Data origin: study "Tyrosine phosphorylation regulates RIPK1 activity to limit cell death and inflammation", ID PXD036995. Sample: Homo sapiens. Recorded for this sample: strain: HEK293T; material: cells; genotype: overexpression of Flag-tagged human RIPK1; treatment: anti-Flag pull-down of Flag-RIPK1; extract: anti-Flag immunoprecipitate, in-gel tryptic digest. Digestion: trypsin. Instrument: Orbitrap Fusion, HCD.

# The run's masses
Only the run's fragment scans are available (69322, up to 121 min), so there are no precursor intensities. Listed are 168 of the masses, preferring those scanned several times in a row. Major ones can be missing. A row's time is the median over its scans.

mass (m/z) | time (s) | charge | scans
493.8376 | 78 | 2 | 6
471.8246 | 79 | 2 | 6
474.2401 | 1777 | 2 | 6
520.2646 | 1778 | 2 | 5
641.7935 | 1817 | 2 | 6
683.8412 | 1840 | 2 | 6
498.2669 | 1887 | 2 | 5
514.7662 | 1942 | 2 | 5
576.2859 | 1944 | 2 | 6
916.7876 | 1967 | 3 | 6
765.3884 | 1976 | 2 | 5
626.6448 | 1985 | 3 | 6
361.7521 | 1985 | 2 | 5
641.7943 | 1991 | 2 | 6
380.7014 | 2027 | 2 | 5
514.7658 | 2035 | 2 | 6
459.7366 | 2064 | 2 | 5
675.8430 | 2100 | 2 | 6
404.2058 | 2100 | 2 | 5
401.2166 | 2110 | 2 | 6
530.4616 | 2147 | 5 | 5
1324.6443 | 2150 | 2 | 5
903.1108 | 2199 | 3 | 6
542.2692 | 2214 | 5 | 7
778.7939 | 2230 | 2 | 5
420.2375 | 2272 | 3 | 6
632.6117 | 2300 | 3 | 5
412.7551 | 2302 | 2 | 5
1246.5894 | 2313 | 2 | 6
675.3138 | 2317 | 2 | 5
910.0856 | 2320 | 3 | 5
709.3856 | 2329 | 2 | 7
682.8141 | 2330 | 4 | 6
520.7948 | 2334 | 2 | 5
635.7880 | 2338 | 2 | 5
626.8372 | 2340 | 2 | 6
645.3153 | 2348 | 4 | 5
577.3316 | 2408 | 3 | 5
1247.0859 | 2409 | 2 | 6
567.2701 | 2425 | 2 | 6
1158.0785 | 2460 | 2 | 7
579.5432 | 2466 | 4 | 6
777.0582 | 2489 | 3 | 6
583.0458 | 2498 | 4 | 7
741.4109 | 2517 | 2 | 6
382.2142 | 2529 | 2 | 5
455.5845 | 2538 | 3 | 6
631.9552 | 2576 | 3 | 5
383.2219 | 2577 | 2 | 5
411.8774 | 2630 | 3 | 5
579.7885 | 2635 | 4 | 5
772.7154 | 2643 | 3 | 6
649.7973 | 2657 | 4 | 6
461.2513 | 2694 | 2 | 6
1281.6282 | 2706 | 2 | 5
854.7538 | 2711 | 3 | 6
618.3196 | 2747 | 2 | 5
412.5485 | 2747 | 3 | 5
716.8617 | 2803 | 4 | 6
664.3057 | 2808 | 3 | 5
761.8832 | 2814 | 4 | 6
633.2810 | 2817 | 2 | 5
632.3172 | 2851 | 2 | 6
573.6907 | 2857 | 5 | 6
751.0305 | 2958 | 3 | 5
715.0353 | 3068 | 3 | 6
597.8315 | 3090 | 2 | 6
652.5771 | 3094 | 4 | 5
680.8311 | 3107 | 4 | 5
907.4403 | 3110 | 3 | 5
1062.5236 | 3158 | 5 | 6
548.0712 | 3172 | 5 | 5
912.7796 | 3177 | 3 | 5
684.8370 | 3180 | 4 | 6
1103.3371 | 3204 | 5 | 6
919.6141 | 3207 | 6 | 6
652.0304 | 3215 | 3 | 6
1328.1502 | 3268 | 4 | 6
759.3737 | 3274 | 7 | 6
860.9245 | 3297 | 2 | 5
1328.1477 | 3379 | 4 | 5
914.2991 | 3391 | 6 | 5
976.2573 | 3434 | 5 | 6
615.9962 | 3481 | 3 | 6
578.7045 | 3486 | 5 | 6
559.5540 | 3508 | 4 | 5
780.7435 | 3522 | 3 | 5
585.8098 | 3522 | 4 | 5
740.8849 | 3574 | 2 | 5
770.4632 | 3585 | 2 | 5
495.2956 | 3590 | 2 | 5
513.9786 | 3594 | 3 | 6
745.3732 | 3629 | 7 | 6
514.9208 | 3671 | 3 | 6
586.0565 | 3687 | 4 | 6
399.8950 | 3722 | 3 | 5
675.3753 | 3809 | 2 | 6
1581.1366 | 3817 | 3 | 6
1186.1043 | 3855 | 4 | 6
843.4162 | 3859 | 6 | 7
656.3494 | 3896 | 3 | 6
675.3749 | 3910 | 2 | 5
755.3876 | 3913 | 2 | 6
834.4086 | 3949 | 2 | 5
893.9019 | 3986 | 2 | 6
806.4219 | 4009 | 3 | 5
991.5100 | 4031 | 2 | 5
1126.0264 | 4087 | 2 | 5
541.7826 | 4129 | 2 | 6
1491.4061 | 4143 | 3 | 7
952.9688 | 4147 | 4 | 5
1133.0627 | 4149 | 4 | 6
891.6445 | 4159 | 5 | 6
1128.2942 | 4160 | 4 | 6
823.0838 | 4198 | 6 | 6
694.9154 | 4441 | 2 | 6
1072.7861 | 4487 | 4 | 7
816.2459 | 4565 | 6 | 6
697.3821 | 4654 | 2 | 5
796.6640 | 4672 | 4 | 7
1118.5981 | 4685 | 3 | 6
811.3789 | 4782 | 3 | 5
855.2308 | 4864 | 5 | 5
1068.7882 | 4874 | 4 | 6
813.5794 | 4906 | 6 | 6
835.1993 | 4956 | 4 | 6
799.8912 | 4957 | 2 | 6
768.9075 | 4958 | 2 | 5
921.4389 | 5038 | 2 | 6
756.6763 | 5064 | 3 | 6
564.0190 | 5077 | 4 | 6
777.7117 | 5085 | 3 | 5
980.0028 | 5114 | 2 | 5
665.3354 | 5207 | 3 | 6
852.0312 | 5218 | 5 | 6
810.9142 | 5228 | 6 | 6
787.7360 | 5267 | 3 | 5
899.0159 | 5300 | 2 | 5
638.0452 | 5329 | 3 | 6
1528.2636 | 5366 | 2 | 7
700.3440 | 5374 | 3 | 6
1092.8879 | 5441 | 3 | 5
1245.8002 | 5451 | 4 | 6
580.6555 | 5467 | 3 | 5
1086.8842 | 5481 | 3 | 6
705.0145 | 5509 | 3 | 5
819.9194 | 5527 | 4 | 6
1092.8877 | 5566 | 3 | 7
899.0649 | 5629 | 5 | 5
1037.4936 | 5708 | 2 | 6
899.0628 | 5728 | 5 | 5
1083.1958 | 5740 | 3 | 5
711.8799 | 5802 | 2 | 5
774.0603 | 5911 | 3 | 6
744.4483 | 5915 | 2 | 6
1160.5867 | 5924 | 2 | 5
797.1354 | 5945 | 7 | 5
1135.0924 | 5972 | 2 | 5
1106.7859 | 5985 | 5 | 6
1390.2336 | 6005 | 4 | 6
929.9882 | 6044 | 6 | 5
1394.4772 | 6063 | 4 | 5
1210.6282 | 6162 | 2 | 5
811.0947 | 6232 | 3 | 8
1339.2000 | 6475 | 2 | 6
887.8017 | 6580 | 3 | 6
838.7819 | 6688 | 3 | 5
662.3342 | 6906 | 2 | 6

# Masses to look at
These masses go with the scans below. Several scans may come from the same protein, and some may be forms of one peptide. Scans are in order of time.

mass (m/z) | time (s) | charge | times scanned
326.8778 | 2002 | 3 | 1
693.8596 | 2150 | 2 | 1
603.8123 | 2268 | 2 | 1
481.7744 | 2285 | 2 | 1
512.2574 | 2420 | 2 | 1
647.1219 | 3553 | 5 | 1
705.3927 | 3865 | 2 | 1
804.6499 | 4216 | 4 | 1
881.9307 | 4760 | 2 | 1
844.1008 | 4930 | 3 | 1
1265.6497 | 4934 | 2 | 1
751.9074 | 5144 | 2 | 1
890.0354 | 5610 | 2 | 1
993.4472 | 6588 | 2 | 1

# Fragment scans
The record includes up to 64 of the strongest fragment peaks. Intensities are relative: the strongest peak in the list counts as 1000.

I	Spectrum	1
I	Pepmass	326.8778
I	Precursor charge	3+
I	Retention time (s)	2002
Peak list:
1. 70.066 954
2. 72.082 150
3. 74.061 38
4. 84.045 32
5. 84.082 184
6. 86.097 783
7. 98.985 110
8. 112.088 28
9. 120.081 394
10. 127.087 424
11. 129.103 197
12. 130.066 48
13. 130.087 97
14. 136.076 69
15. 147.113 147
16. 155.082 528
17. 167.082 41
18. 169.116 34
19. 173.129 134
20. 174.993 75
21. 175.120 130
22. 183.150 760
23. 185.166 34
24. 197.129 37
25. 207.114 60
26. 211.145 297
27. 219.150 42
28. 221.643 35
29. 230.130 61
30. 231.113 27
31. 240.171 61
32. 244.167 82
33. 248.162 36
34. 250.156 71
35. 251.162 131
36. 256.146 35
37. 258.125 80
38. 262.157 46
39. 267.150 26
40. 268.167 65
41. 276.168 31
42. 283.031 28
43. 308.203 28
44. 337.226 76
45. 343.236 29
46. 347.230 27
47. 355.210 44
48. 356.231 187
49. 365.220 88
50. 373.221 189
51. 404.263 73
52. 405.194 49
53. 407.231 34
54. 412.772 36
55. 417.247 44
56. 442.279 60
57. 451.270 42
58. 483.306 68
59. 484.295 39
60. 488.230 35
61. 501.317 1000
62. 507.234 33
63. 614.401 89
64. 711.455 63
Top candidate: PGLPIRGIR
Posterior probability: 0.80
Could also be: none
Protein: Lipopolysaccharide-responsive and beige-like anchor protein (LRBA, P50851), if the peptide is right
Interpreted peaks:
175.12 y1
501.32 y4
251.16 y4^2
614.40 y5
711.46 y6
356.23 y6^2
412.77 y7^2
155.08 b2
268.17 b3
365.22 b4
484.30 y4-NH3
404.26 y7-NH3^2
250.16 b3-H2O
127.09 a2
240.17 a3
70.07 Imm-P
86.10 Imm-L/I

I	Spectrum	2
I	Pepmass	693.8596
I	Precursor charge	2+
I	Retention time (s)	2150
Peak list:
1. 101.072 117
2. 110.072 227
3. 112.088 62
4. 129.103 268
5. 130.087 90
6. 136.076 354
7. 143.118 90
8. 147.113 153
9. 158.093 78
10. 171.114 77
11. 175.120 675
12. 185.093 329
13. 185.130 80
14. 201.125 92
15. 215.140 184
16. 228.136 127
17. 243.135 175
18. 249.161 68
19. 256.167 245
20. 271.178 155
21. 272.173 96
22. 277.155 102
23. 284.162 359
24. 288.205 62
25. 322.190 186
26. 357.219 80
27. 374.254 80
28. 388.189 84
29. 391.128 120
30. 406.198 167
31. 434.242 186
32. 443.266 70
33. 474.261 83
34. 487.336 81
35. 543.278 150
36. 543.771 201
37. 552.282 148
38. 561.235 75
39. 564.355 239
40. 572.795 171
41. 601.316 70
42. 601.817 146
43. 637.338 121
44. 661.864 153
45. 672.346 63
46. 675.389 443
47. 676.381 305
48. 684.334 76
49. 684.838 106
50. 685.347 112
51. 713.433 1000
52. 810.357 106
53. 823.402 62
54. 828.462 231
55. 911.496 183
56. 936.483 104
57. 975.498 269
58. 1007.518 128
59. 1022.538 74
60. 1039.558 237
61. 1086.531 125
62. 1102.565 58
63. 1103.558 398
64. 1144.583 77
Top candidate: (+42.01)-AAVQM(+15.99)DPELAKR
Posterior probability: 0.99
Could also be: none
Protein: Protein AAR2 homolog (AAR2, Q9Y312)
Interpreted peaks:
175.12 y1
374.25 y3
487.34 y4
713.43 y6
357.22 y6^2
828.46 y7
975.50 y8
1103.56 y9
552.28 y9^2
601.82 y10^2
637.34 y11^2
185.09 b2
284.16 b3
158.09 y1-NH3
911.50 y8-CH4SO
1039.56 y9-CH4SO
1086.53 y9-NH3
543.28 y9-H2O^2
543.77 y9-NH3^2
256.17 a3
661.86 precursor-CH4SO^2
685.35 precursor-NH3^2
143.12 int. AV-CO
171.11 int. AV
185.13 int. LA
215.14 int. EL-CO
228.14 int. VQ
243.14 int. EL
391.13 int. QM(+15.99)D
101.07 Imm-Q
112.09 Imm-R-NH3

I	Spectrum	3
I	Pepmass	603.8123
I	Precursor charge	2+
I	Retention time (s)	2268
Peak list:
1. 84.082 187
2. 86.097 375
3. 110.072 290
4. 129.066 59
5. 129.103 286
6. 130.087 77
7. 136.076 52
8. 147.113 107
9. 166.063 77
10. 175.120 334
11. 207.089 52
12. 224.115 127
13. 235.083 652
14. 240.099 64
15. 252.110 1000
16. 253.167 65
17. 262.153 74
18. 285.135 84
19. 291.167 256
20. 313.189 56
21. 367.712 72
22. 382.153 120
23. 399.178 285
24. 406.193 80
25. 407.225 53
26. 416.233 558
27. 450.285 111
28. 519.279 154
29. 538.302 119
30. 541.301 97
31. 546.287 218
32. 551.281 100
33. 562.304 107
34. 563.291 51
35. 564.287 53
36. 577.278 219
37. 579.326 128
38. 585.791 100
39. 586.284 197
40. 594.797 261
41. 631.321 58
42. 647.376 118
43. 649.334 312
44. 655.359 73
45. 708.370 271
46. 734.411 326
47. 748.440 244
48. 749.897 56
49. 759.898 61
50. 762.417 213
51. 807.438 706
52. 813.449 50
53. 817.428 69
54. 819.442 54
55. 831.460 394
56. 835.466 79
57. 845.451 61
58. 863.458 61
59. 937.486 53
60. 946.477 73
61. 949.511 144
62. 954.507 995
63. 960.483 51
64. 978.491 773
Top candidate: EQNSPIYISR
Posterior probability: 0.90
Could also be: none
Protein: Protein lin-7 homolog A (LIN7A, O14910) (or a close relative)
Interpreted peaks:
175.12 y1
262.15 y2
538.30 y4
748.44 y6
835.47 y7
949.51 y8
240.10 b2-H2O
86.10 Imm-L/I
136.08 Imm-Y

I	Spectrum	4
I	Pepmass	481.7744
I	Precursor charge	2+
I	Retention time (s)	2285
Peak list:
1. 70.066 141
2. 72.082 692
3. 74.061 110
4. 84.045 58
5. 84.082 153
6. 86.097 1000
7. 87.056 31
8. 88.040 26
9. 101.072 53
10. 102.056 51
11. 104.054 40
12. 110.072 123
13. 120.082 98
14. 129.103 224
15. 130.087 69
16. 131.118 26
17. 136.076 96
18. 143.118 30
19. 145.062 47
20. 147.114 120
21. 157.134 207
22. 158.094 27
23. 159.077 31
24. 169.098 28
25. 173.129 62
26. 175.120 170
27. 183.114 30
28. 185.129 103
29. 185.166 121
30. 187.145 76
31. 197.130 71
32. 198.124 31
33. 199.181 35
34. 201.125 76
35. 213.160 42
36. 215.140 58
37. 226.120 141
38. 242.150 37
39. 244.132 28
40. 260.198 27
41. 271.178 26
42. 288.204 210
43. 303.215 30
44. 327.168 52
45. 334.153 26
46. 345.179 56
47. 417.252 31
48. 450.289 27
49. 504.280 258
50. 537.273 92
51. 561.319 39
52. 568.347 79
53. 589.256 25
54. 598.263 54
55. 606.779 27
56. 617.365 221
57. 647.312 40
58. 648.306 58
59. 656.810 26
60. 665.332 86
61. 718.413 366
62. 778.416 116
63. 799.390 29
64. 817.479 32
Top candidate: GSVTLSEIR at M+1
Posterior probability: 0.90
Could also be: ALLQTMASK (confidence 0.05)
More than one sequence is compatible with the scan.
Protein: Anillin (ANLN, Q9NQW6)
Interpreted peaks, taking the likeliest candidate:
175.12 y1
288.20 y2
417.25 y3
504.28 y4
617.37 y5
718.41 y6
817.48 y7
145.06 b2
244.13 b3
345.18 b4
158.09 y1-NH3
271.18 y2-NH3
226.12 b3-H2O
327.17 b4-H2O
173.13 int. VT-CO
183.11 int. VT-H2O
187.15 int. TL-CO
197.13 int. TL-H2O
201.13 int. VT
215.14 int. TL
72.08 Imm-V
74.06 Imm-T
84.05 Imm-E-H2O
86.10 Imm-L/I
102.06 Imm-E

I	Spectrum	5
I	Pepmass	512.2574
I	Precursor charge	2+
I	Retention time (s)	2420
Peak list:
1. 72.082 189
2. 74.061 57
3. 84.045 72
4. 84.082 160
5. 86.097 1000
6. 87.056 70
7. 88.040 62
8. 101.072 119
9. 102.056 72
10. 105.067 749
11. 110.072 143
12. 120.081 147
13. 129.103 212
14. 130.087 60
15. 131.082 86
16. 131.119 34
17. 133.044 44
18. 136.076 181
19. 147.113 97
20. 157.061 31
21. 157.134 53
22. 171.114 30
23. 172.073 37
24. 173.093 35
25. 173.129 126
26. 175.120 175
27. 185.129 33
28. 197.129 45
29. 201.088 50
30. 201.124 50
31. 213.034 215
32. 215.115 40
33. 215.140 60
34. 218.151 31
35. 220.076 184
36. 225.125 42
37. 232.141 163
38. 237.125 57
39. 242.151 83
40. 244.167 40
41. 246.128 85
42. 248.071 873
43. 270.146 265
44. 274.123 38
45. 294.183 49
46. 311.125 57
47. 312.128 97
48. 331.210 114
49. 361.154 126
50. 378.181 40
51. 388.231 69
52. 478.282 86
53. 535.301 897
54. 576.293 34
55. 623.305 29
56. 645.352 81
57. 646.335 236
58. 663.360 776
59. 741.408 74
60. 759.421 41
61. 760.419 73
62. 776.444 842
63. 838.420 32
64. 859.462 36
Top candidate: SC(+57.02)LQGFVGR
Posterior probability: 0.99
Could also be: none
Protein: Uncharacterized protein CXorf38 (CXorf38, Q8TB03)
Interpreted peaks:
175.12 y1
232.14 y2
331.21 y3
478.28 y4
535.30 y5
663.36 y6
776.44 y7
248.07 b2
361.15 b3
215.12 y2-NH3
646.34 y6-NH3
759.42 y7-NH3
220.08 a2
242.15 int. LQ
246.13 int. C(+57.02)L-CO
274.12 int. C(+57.02)L
72.08 Imm-V
84.05 Imm-Q-NH3
86.10 Imm-L/I
101.07 Imm-Q
120.08 Imm-F
133.04 Imm-C(cam)

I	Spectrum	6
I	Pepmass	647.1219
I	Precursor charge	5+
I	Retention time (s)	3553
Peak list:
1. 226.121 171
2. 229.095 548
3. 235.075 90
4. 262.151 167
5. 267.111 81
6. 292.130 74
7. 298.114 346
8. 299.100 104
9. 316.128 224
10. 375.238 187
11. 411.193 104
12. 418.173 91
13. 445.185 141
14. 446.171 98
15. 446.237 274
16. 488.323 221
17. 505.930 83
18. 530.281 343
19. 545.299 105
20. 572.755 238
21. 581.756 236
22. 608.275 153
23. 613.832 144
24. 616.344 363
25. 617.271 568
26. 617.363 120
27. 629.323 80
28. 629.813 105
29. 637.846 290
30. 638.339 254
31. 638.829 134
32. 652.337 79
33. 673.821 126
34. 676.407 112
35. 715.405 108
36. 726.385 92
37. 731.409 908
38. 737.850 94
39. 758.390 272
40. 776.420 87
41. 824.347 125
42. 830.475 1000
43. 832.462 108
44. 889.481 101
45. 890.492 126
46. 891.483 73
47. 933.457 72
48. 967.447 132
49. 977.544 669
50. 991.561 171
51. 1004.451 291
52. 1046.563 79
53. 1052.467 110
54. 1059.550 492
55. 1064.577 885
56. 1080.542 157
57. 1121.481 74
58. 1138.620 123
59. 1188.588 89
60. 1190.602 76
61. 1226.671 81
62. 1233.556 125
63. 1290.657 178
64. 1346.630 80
Top candidate: EHSSLGHADLDALQQNPQPLIFHM(+15.99)EM(+15.99)LK
Posterior probability: 0.90
Could also be: none
Protein: AH receptor-interacting protein (AIP, O00170)
Interpreted peaks:
967.45 y7
1080.54 y8
1290.66 y10
758.39 y12^2
505.93 y12^3
629.32 y15^3
267.11 b2
581.76 b11^2
1233.56 b12
617.27 b12^2
1346.63 b13
673.82 b13^2
737.85 b14^2
572.76 b11-H2O^2
608.28 b12-H2O^2

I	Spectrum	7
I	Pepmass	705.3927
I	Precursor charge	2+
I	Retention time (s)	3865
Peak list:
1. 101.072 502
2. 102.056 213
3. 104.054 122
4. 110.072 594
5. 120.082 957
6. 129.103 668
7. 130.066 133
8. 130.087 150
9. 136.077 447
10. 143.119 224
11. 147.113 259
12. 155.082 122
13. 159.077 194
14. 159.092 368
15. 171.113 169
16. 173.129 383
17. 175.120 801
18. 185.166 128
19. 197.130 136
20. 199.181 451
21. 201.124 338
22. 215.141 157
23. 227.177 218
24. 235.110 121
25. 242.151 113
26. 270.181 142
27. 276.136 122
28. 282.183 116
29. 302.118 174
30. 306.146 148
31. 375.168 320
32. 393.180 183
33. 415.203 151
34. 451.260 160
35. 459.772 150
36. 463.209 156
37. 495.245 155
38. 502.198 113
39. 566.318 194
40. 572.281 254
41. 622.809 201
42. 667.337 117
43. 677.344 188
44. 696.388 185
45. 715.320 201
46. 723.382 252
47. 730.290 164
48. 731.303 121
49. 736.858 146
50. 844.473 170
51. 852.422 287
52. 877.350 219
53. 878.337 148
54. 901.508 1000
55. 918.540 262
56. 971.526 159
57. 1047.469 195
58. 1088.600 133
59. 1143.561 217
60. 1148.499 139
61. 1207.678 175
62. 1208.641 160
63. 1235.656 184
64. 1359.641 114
Top candidate: SAFSVPVRPFFR
Posterior probability: 0.99
Could also be: none
Protein: Butyrophilin subfamily 2 member A1 (BTN2A1, Q7KYR7)
Interpreted peaks:
175.12 y1
566.32 y4
918.54 y7
459.77 y7^2
159.08 b2
306.15 b3
393.18 b4
844.47 b8
1088.60 b10
1235.66 b11
901.51 y7-NH3
451.26 y7-NH3^2
375.17 b4-H2O
696.39 precursor-H2O^2
120.08 Imm-F

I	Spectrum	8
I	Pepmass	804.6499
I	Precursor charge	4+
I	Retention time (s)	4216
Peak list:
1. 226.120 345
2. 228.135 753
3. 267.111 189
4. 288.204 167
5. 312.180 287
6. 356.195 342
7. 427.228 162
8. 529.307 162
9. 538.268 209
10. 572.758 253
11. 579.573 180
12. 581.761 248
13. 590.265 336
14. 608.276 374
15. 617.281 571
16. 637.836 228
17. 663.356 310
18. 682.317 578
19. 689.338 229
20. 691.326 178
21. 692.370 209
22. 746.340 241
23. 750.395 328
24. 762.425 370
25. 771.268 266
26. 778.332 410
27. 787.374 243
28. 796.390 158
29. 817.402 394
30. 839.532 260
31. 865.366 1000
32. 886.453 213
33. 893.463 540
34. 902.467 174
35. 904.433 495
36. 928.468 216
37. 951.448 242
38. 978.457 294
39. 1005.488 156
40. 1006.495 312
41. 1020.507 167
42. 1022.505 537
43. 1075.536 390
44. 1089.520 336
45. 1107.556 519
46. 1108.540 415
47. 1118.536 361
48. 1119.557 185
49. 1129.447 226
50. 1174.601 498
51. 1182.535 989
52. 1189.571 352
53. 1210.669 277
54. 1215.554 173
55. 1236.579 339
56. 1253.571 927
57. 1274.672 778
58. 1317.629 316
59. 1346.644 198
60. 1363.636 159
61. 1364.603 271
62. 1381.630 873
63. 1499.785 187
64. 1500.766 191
Compared with scan 6, the neutral mass is about 16.00 Da lighter. Recurring here: scan 6's b2, b11^2, b12^2 and b13. Moved by the same mass, divided by the ion's charge: scan 6's y7 to 951.45, y10 to 1274.67, y12^2 to 750.40.
Top candidate: EHSSLGHADLDALQQNPQPLIFHM(+15.99)EMLK
Posterior probability: 0.55
Could also be: EHSSLGHADLDALQQNPQPLIFHMEM(+15.99)LK (confidence 0.35)
The fragments leave the site open.
Protein: AH receptor-interacting protein (AIP, O00170)
Interpreted peaks, taking the likeliest candidate:
951.45 y7
1274.67 y10
637.84 y10^2
1499.79 y12
750.40 y12^2
267.11 b2
581.76 b11^2
617.28 b12^2
1346.64 b13
1210.67 y10-CH4SO
572.76 b11-H2O^2
1215.55 b12-H2O
608.28 b12-H2O^2

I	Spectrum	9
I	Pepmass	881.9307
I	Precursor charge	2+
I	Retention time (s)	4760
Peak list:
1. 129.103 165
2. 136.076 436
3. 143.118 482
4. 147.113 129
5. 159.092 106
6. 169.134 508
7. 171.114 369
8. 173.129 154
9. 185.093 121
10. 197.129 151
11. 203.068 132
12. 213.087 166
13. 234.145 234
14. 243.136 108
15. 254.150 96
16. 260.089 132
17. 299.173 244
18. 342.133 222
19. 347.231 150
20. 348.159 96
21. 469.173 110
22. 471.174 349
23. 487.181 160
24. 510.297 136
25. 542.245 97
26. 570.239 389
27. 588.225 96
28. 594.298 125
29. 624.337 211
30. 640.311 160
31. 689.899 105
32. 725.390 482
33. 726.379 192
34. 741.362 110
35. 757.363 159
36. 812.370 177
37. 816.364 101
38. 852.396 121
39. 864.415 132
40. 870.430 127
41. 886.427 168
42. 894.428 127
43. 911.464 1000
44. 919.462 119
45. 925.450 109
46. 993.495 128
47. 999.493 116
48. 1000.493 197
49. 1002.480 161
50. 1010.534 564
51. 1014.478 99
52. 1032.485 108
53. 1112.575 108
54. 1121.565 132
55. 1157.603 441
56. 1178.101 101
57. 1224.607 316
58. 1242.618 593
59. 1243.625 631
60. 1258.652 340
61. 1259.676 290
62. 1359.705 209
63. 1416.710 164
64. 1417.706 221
Top candidate: unknown

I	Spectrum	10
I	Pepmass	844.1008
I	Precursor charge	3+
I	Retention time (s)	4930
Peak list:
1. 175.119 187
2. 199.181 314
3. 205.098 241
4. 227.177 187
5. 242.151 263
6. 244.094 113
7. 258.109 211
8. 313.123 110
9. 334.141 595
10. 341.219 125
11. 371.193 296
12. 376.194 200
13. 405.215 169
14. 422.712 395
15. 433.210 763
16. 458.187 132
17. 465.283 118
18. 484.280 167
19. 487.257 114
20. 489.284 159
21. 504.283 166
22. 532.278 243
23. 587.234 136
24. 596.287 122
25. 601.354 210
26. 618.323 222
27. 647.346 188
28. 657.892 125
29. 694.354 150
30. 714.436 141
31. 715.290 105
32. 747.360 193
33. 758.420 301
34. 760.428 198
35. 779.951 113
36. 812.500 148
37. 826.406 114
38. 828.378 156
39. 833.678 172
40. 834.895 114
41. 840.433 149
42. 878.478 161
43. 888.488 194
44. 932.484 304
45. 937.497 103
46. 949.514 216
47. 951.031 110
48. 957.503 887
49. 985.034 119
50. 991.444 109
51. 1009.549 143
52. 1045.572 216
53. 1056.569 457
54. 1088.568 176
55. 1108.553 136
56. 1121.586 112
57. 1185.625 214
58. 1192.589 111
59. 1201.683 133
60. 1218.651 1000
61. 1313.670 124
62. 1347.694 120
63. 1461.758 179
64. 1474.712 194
Top candidate: LQEIYLQAEEQEVLPEELSNR
Posterior probability: 0.99
Could also be: none
Protein: Uncharacterized protein CXorf38 (CXorf38, Q8TB03)
Interpreted peaks:
175.12 y1
376.19 y3
489.28 y4
618.32 y5
747.36 y6
422.71 y7^2
957.50 y8
1056.57 y9
1185.63 y10
1313.67 y11
242.15 b2
371.19 b3
484.28 b4
647.35 b5
760.43 b6
888.49 b7
1088.57 b9
1474.71 b12
826.41 y7-H2O
405.22 int. YLQ
458.19 int. QAEE
Likely interfering peptide: IINEPTAAAIAYGLDR, 2+, precursor 844.46. Ions: b2 227.18, b3 341.22, y6 694.35, y8 878.48, y9 949.51, y12 1218.65, y13 1347.69

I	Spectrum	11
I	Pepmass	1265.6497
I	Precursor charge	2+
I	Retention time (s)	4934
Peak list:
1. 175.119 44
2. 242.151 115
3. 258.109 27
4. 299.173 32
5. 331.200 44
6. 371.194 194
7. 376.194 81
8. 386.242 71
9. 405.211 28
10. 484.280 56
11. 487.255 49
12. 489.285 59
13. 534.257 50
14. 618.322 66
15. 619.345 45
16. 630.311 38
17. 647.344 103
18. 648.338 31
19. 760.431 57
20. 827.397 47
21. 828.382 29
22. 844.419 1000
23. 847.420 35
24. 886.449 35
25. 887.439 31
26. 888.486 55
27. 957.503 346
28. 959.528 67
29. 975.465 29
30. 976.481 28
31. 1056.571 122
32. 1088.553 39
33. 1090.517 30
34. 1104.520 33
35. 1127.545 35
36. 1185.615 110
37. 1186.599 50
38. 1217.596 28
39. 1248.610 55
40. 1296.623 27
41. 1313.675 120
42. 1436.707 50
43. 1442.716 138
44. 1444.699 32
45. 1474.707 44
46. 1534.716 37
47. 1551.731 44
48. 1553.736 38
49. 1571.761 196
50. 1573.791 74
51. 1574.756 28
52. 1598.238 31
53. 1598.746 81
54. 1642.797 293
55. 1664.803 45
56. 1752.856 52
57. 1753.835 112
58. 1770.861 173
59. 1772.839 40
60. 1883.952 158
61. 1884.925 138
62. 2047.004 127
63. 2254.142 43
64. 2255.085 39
Same neutral mass as scan 10, at another charge and at about the same time. Recurring here: that scan's y1, y3, y4, y5, y8, y9, y10 and y11.
Top candidate: LQEIYLQAEEQEVLPEELSNR
Posterior probability: 0.99
Could also be: none
Protein: Uncharacterized protein CXorf38 (CXorf38, Q8TB03)
Interpreted peaks:
175.12 y1
376.19 y3
489.29 y4
618.32 y5
844.42 y7
957.50 y8
1056.57 y9
1185.62 y10
1313.68 y11
1442.72 y12
1571.76 y13
1642.80 y14
1770.86 y15
1883.95 y16
2047.00 y17
242.15 b2
371.19 b3
484.28 b4
647.34 b5
760.43 b6
888.49 b7
959.53 b8
1088.55 b9
1217.60 b10
1474.71 b12
1573.79 b13
827.40 y7-NH3
648.34 y11-H2O^2
1553.74 y13-H2O
1752.86 y15-H2O
1753.84 y15-NH3
630.31 b5-NH3
619.35 a5
258.11 int. QE
405.21 int. YLQ
534.26 int. QEIY

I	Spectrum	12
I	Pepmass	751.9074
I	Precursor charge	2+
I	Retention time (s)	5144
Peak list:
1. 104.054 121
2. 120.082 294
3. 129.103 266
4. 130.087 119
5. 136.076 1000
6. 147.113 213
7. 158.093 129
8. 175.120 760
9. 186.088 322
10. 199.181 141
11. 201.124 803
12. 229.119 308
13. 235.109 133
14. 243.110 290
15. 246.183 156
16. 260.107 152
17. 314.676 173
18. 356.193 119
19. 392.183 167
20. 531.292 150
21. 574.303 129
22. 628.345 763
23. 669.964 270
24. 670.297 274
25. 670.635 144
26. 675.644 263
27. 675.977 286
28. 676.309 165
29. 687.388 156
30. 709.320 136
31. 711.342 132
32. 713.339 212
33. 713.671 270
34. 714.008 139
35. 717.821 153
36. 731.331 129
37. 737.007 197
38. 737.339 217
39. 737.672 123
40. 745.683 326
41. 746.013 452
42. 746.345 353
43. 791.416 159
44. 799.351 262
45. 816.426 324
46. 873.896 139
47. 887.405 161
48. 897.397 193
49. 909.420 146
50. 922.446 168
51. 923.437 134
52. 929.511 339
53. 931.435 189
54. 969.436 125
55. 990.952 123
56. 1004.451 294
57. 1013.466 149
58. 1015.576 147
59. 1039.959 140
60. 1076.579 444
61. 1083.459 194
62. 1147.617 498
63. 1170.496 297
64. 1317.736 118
Top candidate: NAGLAFIELVNEGR
Posterior probability: 0.99
Could also be: none
Protein: Lipopolysaccharide-responsive and beige-like anchor protein (LRBA, P50851)
Interpreted peaks:
175.12 y1
1076.58 y9
1147.62 y10
1317.74 y12
186.09 b2
243.11 b3
356.19 b4
574.30 b6
687.39 b7
816.43 b8
929.51 b9
158.09 a2
120.08 Imm-F

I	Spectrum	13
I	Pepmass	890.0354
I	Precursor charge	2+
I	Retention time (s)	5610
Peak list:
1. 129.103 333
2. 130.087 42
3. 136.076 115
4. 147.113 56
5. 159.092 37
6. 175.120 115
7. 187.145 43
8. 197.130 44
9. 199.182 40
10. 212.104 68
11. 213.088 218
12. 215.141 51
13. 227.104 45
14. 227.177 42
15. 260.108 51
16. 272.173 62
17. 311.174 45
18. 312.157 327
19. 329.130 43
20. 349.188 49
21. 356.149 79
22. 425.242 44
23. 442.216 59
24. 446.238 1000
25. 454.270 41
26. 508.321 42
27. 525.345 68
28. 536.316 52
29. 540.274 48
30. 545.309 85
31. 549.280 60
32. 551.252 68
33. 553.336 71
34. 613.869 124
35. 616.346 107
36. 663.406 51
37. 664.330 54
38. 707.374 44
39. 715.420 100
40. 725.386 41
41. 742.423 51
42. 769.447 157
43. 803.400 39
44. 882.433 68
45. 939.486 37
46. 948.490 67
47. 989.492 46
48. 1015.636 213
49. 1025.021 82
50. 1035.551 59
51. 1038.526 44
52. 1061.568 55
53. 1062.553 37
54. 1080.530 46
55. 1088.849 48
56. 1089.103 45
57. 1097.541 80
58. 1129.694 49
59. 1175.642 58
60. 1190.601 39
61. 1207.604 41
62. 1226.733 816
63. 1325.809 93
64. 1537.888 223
Top candidate: KLPDVPNPLQILYIR
Posterior probability: 0.90
Could also be: none
Protein: FAD synthase (FLAD1, Q8NFF5)
Interpreted peaks:
175.12 y1
1015.64 y8
508.32 y8^2
1226.73 y10
613.87 y10^2
1325.81 y11
663.41 y11^2
1537.89 y13
769.45 y13^2
454.27 b4
553.34 b5
536.32 b5-NH3
525.35 a5
311.17 int. VPN
312.16 int. PDV
425.24 int. LPDV
136.08 Imm-Y

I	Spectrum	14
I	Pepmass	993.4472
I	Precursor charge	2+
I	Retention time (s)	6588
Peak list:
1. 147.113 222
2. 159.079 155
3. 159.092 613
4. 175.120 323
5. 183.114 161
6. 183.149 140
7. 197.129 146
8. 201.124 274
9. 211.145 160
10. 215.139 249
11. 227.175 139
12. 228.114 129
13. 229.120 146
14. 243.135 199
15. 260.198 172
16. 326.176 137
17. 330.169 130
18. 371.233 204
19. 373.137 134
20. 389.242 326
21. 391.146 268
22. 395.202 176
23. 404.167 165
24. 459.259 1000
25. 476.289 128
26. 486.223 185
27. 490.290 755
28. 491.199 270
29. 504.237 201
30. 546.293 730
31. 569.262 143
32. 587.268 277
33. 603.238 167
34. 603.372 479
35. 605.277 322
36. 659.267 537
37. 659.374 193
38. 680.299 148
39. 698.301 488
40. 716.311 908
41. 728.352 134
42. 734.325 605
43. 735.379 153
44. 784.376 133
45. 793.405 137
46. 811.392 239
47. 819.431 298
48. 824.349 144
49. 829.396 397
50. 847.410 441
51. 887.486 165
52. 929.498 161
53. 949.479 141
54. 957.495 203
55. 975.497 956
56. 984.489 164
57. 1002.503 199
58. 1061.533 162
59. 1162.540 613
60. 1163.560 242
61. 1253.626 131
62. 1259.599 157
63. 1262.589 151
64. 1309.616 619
Top candidate: C(+39.99)FLSWFC(+57.02)DDILSPNTK
Posterior probability: 0.70
Could also be: none
Protein: DNA dC->dU-editing enzyme APOBEC-3C (APOBEC3C, Q9NRW3), if the peptide is right
Interpreted peaks:
147.11 y1
459.26 y4
546.29 y5
659.37 y6
887.49 y8
1162.54 y10
1309.62 y11
404.17 b3
491.20 b4
824.35 b6
659.27 b5-H2O
159.09 Imm-W

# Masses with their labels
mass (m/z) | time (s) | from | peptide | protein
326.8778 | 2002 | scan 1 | PGLPIRGIR (uncertain) | LRBA, if the peptide is right
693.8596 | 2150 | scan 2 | (+42.01)-AAVQM(+15.99)DPELAKR | AAR2
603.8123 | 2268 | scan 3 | EQNSPIYISR | LIN7A (or a close relative)
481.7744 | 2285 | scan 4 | GSVTLSEIR at M+1 | ANLN
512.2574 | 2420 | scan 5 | SC(+57.02)LQGFVGR | CXorf38
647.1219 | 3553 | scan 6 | EHSSLGHADLDALQQNPQPLIFHM(+15.99)EM(+15.99)LK | AIP
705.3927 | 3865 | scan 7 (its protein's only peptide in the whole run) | SAFSVPVRPFFR | BTN2A1 (rests on one peptide)
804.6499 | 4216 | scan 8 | EHSSLGHADLDALQQNPQPLIFHM(+15.99)EMLK (site uncertain) | AIP
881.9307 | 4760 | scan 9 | not assigned | -
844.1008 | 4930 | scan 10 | LQEIYLQAEEQEVLPEELSNR | CXorf38
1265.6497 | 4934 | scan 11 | LQEIYLQAEEQEVLPEELSNR | CXorf38
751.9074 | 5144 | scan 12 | NAGLAFIELVNEGR | LRBA
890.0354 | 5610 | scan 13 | KLPDVPNPLQILYIR | FLAD1
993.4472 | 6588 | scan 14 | C(+39.99)FLSWFC(+57.02)DDILSPNTK (uncertain) | APOBEC3C, if the peptide is right

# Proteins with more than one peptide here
- Scans 5, 10 and 11: 2 peptides of Uncharacterized protein CXorf38 (CXorf38, Q8TB03). These scans cover residues 30-38 and 251-271 of its 319 residues.